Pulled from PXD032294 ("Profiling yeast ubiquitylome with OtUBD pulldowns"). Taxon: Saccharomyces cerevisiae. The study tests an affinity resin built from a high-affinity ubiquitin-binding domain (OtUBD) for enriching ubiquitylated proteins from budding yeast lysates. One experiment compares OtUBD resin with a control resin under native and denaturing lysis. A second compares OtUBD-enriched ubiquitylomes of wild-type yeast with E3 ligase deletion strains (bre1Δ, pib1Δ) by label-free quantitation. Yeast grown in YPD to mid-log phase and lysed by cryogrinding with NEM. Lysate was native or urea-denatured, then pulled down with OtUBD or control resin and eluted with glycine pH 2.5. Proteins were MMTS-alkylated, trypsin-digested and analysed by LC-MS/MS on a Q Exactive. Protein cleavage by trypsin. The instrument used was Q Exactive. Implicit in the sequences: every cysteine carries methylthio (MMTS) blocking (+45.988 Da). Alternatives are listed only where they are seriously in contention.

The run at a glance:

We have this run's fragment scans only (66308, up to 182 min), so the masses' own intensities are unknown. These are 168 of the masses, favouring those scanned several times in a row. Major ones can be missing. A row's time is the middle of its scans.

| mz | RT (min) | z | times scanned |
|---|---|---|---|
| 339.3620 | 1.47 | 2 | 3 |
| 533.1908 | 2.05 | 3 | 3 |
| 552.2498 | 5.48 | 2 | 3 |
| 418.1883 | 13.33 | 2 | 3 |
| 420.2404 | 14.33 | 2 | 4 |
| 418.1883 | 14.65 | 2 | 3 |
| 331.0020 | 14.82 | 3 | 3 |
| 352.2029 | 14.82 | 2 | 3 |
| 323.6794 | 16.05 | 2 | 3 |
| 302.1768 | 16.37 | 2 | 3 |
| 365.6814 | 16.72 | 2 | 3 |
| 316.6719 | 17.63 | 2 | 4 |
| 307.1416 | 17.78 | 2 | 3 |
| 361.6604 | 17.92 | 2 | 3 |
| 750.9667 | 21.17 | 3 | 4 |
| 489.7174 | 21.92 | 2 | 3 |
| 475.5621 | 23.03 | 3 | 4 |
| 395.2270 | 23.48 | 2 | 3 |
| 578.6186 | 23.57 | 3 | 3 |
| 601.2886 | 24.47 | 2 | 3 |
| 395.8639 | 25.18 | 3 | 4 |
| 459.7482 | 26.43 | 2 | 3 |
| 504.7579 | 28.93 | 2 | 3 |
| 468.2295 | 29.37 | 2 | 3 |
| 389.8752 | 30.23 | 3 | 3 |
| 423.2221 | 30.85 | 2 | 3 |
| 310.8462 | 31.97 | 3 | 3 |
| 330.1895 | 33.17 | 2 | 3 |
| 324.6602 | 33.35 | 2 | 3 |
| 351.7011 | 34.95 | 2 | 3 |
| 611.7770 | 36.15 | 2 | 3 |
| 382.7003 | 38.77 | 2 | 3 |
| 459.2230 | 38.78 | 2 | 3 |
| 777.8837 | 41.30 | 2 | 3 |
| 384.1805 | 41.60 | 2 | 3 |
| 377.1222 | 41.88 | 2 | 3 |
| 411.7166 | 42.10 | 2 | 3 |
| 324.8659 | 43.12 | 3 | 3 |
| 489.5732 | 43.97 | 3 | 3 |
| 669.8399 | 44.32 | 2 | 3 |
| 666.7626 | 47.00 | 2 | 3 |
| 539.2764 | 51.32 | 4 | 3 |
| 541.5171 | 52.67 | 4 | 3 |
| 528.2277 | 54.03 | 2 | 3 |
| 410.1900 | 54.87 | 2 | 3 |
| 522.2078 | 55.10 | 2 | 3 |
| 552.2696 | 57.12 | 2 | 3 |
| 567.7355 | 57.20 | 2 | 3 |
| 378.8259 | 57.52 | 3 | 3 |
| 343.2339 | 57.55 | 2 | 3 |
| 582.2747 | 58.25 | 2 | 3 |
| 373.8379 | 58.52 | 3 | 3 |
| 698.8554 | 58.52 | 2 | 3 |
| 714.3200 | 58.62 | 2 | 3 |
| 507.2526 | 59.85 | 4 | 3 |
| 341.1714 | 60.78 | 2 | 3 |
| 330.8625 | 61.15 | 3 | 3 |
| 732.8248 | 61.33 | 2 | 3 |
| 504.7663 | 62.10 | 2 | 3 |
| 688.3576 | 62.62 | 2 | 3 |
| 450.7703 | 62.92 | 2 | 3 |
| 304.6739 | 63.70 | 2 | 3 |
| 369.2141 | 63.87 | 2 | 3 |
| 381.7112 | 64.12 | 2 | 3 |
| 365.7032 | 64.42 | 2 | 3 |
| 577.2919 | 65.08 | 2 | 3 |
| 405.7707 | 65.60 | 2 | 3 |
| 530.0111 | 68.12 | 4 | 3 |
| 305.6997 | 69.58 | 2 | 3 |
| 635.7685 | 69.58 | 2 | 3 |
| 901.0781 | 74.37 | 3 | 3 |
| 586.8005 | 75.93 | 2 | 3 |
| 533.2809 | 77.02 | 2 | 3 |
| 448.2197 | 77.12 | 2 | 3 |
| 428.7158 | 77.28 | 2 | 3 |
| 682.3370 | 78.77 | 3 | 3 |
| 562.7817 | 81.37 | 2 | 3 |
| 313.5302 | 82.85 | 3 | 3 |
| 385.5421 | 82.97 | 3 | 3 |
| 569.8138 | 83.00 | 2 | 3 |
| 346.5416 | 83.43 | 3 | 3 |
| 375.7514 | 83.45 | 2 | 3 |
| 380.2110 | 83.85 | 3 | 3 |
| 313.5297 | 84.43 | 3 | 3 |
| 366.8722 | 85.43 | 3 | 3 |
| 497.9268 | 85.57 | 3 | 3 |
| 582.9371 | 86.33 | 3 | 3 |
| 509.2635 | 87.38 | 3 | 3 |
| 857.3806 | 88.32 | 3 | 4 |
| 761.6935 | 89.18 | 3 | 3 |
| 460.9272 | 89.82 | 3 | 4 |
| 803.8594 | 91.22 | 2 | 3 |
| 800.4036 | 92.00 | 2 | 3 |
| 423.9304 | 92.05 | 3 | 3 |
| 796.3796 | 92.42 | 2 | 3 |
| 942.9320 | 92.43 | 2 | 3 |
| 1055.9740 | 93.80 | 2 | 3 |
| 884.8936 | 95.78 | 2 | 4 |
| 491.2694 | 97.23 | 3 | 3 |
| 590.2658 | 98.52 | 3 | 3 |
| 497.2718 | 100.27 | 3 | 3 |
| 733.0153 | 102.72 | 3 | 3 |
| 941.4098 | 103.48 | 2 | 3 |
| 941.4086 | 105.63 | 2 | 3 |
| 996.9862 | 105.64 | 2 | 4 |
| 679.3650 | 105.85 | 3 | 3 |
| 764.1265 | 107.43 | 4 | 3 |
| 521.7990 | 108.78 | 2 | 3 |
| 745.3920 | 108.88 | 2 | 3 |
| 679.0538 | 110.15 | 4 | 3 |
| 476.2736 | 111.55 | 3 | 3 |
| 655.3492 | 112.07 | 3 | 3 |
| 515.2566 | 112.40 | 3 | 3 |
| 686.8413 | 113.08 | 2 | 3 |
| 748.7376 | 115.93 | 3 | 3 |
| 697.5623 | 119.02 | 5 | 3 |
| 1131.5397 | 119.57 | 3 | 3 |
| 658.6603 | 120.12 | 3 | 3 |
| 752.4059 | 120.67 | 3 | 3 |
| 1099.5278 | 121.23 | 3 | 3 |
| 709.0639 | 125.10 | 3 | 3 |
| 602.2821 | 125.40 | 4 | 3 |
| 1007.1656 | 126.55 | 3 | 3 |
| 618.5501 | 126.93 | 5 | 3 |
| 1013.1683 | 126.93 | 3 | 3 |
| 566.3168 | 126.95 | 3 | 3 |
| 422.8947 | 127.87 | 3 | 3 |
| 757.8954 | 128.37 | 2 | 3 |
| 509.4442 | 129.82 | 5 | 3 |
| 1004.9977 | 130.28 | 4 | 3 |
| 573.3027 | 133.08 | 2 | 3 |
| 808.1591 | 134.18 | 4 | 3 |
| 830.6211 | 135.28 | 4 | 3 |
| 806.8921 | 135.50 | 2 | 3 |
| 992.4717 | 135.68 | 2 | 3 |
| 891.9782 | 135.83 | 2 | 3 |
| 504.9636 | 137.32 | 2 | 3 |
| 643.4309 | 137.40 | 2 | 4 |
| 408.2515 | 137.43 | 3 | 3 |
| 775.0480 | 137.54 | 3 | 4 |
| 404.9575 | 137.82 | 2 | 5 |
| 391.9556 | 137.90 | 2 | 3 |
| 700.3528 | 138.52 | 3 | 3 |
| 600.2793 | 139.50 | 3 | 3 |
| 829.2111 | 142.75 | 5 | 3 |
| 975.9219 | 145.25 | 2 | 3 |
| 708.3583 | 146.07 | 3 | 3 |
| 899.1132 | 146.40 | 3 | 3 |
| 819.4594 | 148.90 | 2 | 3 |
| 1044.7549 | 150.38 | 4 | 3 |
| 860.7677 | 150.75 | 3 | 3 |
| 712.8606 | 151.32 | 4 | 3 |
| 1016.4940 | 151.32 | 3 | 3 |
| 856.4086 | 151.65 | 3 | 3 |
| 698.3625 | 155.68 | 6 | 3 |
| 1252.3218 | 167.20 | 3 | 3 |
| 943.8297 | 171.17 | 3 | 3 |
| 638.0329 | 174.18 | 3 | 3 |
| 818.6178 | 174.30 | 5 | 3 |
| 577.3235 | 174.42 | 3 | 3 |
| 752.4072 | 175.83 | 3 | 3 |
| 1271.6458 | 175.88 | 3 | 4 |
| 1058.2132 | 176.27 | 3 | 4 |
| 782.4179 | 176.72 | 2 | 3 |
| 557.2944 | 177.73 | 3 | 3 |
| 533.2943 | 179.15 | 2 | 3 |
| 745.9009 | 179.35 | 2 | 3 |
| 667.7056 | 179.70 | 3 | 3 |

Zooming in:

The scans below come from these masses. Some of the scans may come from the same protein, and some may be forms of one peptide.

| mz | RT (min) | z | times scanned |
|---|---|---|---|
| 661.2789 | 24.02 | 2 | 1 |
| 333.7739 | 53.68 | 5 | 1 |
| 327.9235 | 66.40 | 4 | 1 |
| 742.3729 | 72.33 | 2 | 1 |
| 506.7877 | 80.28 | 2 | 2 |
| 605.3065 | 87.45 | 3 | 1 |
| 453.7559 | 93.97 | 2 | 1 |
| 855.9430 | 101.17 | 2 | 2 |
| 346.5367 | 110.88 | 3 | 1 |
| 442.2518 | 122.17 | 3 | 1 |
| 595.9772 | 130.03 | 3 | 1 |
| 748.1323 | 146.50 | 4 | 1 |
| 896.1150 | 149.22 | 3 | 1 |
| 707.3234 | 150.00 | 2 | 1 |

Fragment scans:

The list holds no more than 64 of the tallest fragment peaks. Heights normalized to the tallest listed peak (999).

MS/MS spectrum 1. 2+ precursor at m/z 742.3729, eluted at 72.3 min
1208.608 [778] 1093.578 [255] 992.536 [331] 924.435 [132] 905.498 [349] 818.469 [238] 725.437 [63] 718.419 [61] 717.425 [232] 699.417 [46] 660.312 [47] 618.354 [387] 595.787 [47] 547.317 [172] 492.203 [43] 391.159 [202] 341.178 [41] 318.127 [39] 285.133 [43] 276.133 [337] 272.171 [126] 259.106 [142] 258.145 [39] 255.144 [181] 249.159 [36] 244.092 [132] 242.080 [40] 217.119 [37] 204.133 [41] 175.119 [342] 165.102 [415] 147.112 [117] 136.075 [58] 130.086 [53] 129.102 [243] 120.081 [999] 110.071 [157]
Assignments:
* 175.119 = y1 +R
* 547.317 = y5
* 618.354 = y6 +A
* 717.425 = y7 +V
* 818.469 = y8 +T
* 905.498 = y9 +S
* 992.536 = y10 +S
* 1093.578 = y11 +T
* 1208.608 = y12 +D
* 276.133 = b2 +FQ
* 391.159 = b3 +D
* 492.203 = b4 +T
* 699.417 = y7-H2O
* 259.106 = b2-NH3
* 244.092 = internal QD
* 258.145 = internal VAS
* 120.081 = imm. F
Suggested sequence: FQDTSSTVASTALR
Confidence in the match: 99%
Lower-ranked matches: -
Source protein: Serine/threonine-protein kinase TOR1 (TOR1, P35169)

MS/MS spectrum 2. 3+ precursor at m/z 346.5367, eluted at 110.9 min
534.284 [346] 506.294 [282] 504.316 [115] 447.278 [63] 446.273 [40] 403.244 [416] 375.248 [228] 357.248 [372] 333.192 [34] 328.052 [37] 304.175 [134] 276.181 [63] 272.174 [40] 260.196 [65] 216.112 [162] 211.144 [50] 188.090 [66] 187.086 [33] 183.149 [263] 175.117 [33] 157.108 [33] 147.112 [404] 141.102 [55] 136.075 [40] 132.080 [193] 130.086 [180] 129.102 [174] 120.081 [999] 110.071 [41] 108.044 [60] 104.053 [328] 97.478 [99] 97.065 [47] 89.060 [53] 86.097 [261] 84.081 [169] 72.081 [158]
Assignments:
* 147.112 = y1 +K
* 260.196 = y2 +I
* 357.248 = y3 +P
* 504.316 = y4 +F
* 304.175 = b2 +RF
* 403.244 = b3 +V
* 534.284 = b4 +M
* 129.102 = y1-H2O
* 130.086 = y1-NH3
* 276.181 = a2
* 375.248 = a3
* 183.149 = internal PI-CO
* 211.144 = internal PI
* 72.081 = imm. V
* 84.081 = imm. K-NH3
* 86.097 = imm. L/I
* 104.053 = imm. M
* 120.081 = imm. F
Suggested sequence: RFVMFPIK
Confidence in the match: 99%
Lower-ranked matches: -
Source protein: Ribonucleoside-diphosphate reductase small chain 2 (RNR4, P49723)

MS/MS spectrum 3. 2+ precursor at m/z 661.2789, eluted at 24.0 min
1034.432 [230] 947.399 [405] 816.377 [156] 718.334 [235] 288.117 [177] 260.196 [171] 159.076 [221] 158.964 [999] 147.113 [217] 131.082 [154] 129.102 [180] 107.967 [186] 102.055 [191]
Assignments:
* 147.113 = y1 +K
* 260.196 = y2 +I
* 718.334 = y6
* 947.399 = y8 +ND
* 1034.432 = y9 +S
* 159.076 = b2 +TG
* 288.117 = b3 +E
* 129.102 = y1-H2O
* 131.082 = a2
* 102.055 = imm. E
Suggested sequence: TGESNDDNNDIK
Confidence in the match: 99%
Lower-ranked matches: -
Source protein: Serine/threonine-protein kinase TOR1 (TOR1, P35169)

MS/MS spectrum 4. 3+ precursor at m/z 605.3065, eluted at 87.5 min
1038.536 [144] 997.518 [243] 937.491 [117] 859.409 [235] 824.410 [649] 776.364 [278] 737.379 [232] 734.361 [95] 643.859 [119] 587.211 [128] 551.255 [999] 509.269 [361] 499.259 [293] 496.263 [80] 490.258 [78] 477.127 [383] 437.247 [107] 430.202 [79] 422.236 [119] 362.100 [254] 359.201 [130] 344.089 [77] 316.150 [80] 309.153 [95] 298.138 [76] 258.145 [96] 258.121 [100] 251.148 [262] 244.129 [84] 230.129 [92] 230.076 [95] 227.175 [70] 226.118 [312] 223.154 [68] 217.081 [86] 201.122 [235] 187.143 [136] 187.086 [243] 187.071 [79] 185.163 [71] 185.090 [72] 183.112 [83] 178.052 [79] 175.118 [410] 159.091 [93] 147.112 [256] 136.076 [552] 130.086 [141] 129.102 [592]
Assignments:
* 147.112 = y1 +K
* 422.236 = y3 +FQ
* 509.269 = y4 +S
* 737.379 = y6 +EV
* 824.410 = y7 +S
* 937.491 = y8 +L
* 1038.536 = y9 +T
* 251.148 = b2 +HL
* 551.255 = b5 +GNE
* 776.364 = b7 +PQ
* 129.102 = y1-H2O
* 130.086 = y1-NH3
* 258.145 = y2-NH3
* 430.202 = b8-H2O^2
* 223.154 = a2
* 183.112 = internal LS-H2O
* 201.122 = internal LS
* 217.081 = internal SE
* 226.118 = internal PQ
* 298.138 = internal SEV-H2O
* 316.150 = internal SEV
Suggested sequence: HLGNEPQTLSEVSFQK
Confidence in the match: 99%
Lower-ranked matches: -
Source protein: Serine/threonine-protein kinase TOR1 (TOR1, P35169)

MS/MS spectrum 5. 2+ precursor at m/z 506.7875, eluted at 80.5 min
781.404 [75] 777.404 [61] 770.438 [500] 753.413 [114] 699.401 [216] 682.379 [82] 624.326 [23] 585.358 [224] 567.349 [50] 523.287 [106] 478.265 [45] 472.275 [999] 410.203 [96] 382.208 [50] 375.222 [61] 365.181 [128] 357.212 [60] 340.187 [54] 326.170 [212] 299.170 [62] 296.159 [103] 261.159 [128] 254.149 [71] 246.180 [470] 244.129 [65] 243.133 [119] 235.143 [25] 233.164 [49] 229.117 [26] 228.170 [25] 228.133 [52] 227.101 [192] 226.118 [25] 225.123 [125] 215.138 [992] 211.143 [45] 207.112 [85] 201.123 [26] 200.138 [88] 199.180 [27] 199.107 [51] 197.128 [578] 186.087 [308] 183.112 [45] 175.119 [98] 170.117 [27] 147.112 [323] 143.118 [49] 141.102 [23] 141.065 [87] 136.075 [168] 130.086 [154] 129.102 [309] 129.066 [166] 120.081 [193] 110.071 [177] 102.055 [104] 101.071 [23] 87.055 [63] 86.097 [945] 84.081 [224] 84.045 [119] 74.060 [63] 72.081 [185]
Assignments:
* 147.112 = y1 +K
* 246.180 = y2 +V
* 375.222 = y3 +E
* 472.275 = y4 +P
* 585.358 = y5 +L
* 699.401 = y6 +N
* 770.438 = y7 +A
* 243.133 = b2 +EI
* 129.102 = y1-H2O
* 130.086 = y1-NH3
* 228.170 = y2-H2O
* 357.212 = y3-H2O
* 567.349 = y5-H2O
* 682.379 = y6-NH3
* 753.413 = y7-NH3
* 225.123 = b2-H2O
* 296.159 = b3-H2O
* 410.203 = b4-H2O
* 523.287 = b5-H2O
* 102.055 = a1
* 215.138 = a2
* 186.087 = internal AN
* 199.107 = internal PE-CO
* 200.138 = internal NL-CO
* 201.123 = internal EV-CO
* 211.143 = internal LP
* 227.101 = internal PE
* 228.133 = internal NL
* 229.117 = internal EV
* 299.170 = internal IAN
* 326.170 = internal PEV
* 340.187 = internal LPE
* 72.081 = imm. V
* 84.045 = imm. E-H2O
* 84.081 = imm. K-NH3
* 86.097 = imm. L/I
* 87.055 = imm. N
Suggested sequence: EIANLPEVK
Confidence in the match: 99%
Lower-ranked matches: -
Source protein: Ribonucleoside-diphosphate reductase small chain 2 (RNR4, P49723)

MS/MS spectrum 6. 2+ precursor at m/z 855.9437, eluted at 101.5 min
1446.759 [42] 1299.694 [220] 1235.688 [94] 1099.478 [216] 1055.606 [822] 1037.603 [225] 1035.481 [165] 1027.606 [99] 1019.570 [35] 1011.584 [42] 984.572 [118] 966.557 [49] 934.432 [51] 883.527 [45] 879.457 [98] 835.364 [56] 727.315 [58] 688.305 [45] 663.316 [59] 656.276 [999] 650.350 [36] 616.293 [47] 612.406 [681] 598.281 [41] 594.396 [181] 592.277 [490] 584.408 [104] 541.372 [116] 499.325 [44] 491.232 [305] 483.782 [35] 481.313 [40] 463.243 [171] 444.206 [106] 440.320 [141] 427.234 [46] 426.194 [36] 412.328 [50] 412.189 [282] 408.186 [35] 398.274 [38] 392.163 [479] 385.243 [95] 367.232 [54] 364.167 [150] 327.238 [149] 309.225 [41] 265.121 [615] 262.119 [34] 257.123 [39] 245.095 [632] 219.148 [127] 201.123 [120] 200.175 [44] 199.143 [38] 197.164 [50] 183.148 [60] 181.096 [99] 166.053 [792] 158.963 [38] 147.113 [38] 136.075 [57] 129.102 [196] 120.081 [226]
Assignments: nothing assigned
Suggested sequence: unassigned

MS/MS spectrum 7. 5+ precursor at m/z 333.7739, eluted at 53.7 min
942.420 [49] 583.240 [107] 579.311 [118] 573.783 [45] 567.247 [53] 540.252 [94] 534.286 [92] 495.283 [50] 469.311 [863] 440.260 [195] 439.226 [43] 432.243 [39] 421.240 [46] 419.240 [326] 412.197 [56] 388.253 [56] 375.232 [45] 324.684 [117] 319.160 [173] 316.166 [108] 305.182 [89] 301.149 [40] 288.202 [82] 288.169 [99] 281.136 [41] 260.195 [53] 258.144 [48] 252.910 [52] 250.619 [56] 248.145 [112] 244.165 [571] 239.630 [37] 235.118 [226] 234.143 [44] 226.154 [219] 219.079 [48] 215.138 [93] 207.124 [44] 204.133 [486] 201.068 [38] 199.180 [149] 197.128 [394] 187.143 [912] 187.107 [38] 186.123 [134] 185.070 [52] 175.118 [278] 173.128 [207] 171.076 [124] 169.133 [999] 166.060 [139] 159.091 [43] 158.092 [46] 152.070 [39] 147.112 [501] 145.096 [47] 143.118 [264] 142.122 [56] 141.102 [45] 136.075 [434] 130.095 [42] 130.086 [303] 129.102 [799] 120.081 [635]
Assignments:
* 147.112 = y1 +K
* 204.133 = y2 +G
* 319.160 = y3 +D
* 432.243 = y4 +I
* 579.311 = y5 +F
* 129.102 = y1-H2O
* 130.086 = y1-NH3
* 186.123 = y2-H2O
* 187.107 = y2-NH3
* 301.149 = y3-H2O
* 942.420 = y8-H2O
* 145.096 = a2
* 120.081 = imm. F
Suggested sequence: ATLPHGKEDHFIDGK
Confidence in the match: 90%
Lower-ranked matches: -
Source protein: Vacuolar calcium ion transporter (VCX1, Q99385)

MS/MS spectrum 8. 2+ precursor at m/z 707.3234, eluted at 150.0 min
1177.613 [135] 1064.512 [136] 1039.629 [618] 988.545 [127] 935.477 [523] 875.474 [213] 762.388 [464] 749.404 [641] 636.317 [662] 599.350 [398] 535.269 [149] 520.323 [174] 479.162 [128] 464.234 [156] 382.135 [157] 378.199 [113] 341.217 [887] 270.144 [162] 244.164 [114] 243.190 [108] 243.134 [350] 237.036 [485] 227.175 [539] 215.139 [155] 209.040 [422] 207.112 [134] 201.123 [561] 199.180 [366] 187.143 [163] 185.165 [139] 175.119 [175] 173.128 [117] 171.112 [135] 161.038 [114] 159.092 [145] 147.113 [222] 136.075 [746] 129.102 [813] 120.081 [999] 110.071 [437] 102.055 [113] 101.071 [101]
Assignments:
* 147.113 = y1 +K
* 464.234 = y4 +STE
* 535.269 = y5 +A
* 636.317 = y6 +T
* 749.404 = y7 +L
* 935.477 = y8 +W
* 1064.512 = y9 +E
* 1177.613 = y10 +L
* 237.036 = b2 +SC
* 479.162 = b4 +LE
* 129.102 = y1-H2O
* 209.040 = a2
* 102.055 = imm. E
* 159.092 = imm. W
Suggested sequence: SCLEWLTASTEK
Confidence in the match: 99%
Lower-ranked matches: -
Source protein: Serine/threonine-protein kinase TOR1 (TOR1, P35169)

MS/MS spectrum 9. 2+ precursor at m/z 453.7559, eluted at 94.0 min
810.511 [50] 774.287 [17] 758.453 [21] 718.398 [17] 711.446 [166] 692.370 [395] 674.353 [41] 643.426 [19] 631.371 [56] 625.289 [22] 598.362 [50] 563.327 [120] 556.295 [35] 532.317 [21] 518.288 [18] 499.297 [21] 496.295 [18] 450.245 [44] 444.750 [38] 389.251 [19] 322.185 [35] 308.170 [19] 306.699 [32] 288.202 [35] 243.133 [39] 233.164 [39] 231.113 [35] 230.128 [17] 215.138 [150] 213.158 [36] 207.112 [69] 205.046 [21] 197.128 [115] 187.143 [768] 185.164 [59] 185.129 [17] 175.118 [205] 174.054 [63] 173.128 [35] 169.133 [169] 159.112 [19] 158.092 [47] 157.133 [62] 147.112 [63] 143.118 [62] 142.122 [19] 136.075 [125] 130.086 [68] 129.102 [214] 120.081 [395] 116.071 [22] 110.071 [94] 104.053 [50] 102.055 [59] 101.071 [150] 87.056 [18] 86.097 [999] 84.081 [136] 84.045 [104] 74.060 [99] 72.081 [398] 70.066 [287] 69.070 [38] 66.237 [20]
Assignments:
* 175.118 = y1 +R
* 322.185 = y2 +F
* 450.245 = y3 +Q
* 563.327 = y4 +L
* 692.370 = y5 +E
* 215.138 = b2 +TI
* 158.092 = y1-NH3
* 197.128 = b2-H2O
* 74.060 = a1
* 187.143 = a2
* 444.750 = precursor-H2O^2
* 243.133 = internal IE
* 84.045 = imm. E-H2O
* 86.097 = imm. L/I
* 101.071 = imm. Q
* 102.055 = imm. E
* 120.081 = imm. F
Suggested sequence: TIELQFR
Confidence in the match: 98%
Lower-ranked matches: -
Source protein: Transcription initiation factor TFIID subunit 8 (TAF8, Q03750)

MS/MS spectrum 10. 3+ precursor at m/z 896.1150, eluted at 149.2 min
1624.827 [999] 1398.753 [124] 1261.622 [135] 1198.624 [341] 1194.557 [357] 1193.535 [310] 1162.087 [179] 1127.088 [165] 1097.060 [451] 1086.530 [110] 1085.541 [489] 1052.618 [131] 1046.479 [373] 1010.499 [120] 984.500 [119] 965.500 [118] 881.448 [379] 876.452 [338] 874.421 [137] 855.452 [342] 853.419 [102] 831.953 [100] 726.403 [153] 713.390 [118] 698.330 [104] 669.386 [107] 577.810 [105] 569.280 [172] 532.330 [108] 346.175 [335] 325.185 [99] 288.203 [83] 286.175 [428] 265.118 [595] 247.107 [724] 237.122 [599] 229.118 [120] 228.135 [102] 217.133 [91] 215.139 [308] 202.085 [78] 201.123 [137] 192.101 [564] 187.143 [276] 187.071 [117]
Assignments: nothing assigned
Suggested sequence: none found

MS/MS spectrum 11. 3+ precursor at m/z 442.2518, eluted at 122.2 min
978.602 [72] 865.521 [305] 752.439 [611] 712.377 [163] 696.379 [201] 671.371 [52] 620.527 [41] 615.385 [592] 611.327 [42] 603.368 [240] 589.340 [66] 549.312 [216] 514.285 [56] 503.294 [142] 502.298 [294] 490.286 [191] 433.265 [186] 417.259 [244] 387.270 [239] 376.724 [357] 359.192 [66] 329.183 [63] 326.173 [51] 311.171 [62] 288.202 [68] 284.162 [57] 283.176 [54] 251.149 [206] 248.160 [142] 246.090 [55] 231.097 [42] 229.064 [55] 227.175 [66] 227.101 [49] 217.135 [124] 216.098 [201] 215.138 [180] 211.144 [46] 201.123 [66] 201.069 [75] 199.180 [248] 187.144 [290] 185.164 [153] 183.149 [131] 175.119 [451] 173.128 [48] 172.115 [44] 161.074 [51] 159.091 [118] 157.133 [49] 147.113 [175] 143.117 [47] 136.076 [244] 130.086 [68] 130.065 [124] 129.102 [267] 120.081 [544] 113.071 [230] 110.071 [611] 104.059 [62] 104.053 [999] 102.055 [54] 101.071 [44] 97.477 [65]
Assignments:
* 175.119 = y1 +R
* 288.202 = y2 +I
* 387.270 = y3 +V
* 502.298 = y4 +D
* 615.385 = y5 +L
* 752.439 = y6 +H
* 376.724 = y6^2
* 865.521 = y7 +L
* 433.265 = y7^2
* 978.602 = y8 +L
* 246.090 = b2 +MN
* 229.064 = b2-NH3
* 187.144 = internal TL-CO
* 199.180 = internal LL-CO
* 215.138 = internal TL
* 216.098 = internal NT
* 227.175 = internal LL
* 251.149 = internal LH
* 311.171 = internal NTL-H2O
* 329.183 = internal NTL
* 104.053 = imm. M
* 110.071 = imm. H
Suggested sequence: MNTLLHLDVIR
Confidence in the match: 99%
Lower-ranked matches: -
Source protein: U3 small nucleolar RNA-associated protein 21 (UTP21, Q06078)

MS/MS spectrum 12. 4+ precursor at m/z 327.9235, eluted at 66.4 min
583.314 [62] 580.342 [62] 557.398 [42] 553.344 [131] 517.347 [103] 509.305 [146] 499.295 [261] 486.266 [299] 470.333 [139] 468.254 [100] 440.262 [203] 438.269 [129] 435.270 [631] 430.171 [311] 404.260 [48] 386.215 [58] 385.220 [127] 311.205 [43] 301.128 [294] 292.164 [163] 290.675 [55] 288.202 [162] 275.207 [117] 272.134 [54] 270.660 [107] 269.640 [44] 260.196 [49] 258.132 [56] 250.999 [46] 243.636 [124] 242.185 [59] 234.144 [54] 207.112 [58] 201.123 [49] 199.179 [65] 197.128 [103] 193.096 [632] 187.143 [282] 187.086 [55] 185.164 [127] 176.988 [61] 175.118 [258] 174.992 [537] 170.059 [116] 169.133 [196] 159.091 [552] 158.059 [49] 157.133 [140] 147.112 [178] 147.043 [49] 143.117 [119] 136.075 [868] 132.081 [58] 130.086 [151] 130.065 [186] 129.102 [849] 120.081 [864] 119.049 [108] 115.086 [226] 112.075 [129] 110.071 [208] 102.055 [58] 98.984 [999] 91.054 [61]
Assignments:
* 147.112 = y1 +K
* 275.207 = y2 +K
* 438.269 = y3 +Y
* 509.305 = y4 +A
* 580.342 = y5 +A
* 290.675 = y5^2
* 440.262 = y7^2 +IW
* 301.128 = b2 +YH
* 430.171 = b3 +E
* 272.134 = b4^2 +I
* 129.102 = y1-H2O
* 130.086 = y1-NH3
* 102.055 = imm. E
* 110.071 = imm. H
* 136.075 = imm. Y
* 159.091 = imm. W
Suggested sequence: YHEIWAAYKK
Confidence in the match: 99%
Lower-ranked matches: -
Source protein: Ribonucleoside-diphosphate reductase small chain 2 (RNR4, P49723)

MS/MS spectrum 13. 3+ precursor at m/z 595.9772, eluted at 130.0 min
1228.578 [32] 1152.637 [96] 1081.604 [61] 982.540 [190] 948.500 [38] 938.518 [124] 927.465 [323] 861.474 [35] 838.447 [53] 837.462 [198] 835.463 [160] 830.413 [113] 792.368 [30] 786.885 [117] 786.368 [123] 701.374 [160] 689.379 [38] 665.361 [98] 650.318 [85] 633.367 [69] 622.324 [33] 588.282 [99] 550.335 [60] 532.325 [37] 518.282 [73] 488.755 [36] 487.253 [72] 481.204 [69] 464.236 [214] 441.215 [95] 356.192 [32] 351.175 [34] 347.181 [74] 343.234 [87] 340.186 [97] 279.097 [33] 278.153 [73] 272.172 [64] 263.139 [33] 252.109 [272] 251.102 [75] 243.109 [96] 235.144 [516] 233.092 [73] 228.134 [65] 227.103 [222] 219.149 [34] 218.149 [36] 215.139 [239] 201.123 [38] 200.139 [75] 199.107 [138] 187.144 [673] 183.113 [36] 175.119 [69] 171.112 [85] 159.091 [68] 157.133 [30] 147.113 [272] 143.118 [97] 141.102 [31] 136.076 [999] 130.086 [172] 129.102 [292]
Assignments:
* 147.113 = y1 +K
* 550.335 = y4 +FQK
* 665.361 = y5 +D
* 835.463 = y7 +GL
* 982.540 = y8 +F
* 1081.604 = y9 +V
* 1152.637 = y10 +A
* 633.367 = y11^2 +I
* 279.097 = b2 +YD
* 129.102 = y1-H2O
* 130.086 = y1-NH3
* 532.325 = y4-H2O
* 251.102 = a2
* 356.192 = internal NQI
* 136.076 = imm. Y
Suggested sequence: YDNQIAVFGLDFQKK
Confidence in the match: 99%
Lower-ranked matches: -
Source protein: Ubiquitin-activating enzyme E1 1 (UBA1, P22515)

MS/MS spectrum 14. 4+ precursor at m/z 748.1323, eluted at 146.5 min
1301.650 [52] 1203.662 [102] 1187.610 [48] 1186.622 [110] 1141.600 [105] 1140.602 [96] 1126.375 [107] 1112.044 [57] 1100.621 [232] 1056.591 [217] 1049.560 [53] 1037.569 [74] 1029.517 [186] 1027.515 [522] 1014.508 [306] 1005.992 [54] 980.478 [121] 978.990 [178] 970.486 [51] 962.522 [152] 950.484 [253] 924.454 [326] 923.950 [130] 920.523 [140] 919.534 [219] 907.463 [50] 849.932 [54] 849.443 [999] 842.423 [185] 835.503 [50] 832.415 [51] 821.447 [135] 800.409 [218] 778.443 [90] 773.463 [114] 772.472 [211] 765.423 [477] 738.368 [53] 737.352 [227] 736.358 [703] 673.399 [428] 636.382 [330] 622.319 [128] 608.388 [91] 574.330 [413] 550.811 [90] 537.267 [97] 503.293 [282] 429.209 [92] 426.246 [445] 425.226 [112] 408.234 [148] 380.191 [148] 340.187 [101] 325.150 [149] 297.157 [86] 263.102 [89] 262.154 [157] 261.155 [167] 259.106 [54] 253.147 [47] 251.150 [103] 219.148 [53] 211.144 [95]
Assignments:
* 503.293 = y5
* 574.330 = y6 +A
* 673.399 = y7 +V
* 772.472 = y8 +V
* 919.534 = y9 +F
* 1056.591 = y10 +H
* 1203.662 = y11 +F
* 842.423 = y15^2
* 923.950 = y16^2 +Y
* 426.246 = b4
* 262.154 = b5^2 +P
* 636.382 = b6 +L
* 765.423 = b7 +E
* 1027.515 = b9 +FD
* 1140.602 = b10 +I
* 408.234 = b4-H2O
* 253.147 = b5-H2O^2
* 608.388 = a6
* 211.144 = internal PL
* 263.102 = internal FD
* 340.187 = internal PLE
* 924.454 = y16^2 iso1
* 1141.600 = b10 iso1
Suggested sequence: RAPTPLEFDIYNNDHFHFVVAGASLR at M+3
Confidence in the match: 99%
Lower-ranked matches: -
Source protein: Ubiquitin-activating enzyme E1 1 (UBA1, P22515)

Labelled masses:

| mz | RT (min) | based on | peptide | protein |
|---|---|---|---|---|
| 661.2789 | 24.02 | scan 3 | TGESNDDNNDIK | TOR1 |
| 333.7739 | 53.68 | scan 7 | ATLPHGKEDHFIDGK | VCX1 |
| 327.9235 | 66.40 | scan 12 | YHEIWAAYKK | RNR4 |
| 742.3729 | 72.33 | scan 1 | FQDTSSTVASTALR | TOR1 |
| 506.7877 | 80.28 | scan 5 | EIANLPEVK | RNR4 |
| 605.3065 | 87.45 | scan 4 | HLGNEPQTLSEVSFQK | TOR1 |
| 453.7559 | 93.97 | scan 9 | TIELQFR | TAF8 |
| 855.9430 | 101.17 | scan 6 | unassigned | - |
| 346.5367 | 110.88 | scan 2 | RFVMFPIK | RNR4 |
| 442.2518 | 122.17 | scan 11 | MNTLLHLDVIR | UTP21 |
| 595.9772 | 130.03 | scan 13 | YDNQIAVFGLDFQKK | UBA1 |
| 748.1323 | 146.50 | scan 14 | RAPTPLEFDIYNNDHFHFVVAGASLR at M+3 | UBA1 |
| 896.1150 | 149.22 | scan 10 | unassigned | - |
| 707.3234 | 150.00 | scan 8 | SCLEWLTASTEK | TOR1 |

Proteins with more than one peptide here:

- Scans 1, 3, 4 and 8: 4 peptides of Serine/threonine-protein kinase TOR1 (TOR1, P35169). These scans cover residues 206-217, 552-563, 760-773 and 1994-2009 of its 2470 residues.
- Scans 2, 5 and 12: 3 peptides of Ribonucleoside-diphosphate reductase small chain 2 (RNR4, P49723). These scans cover residues 34-51 and 150-158 of its 345 residues.
- Scans 13 and 14: 2 peptides of Ubiquitin-activating enzyme E1 1 (UBA1, P22515). These scans cover residues 417-431 and 713-738 of its 1024 residues.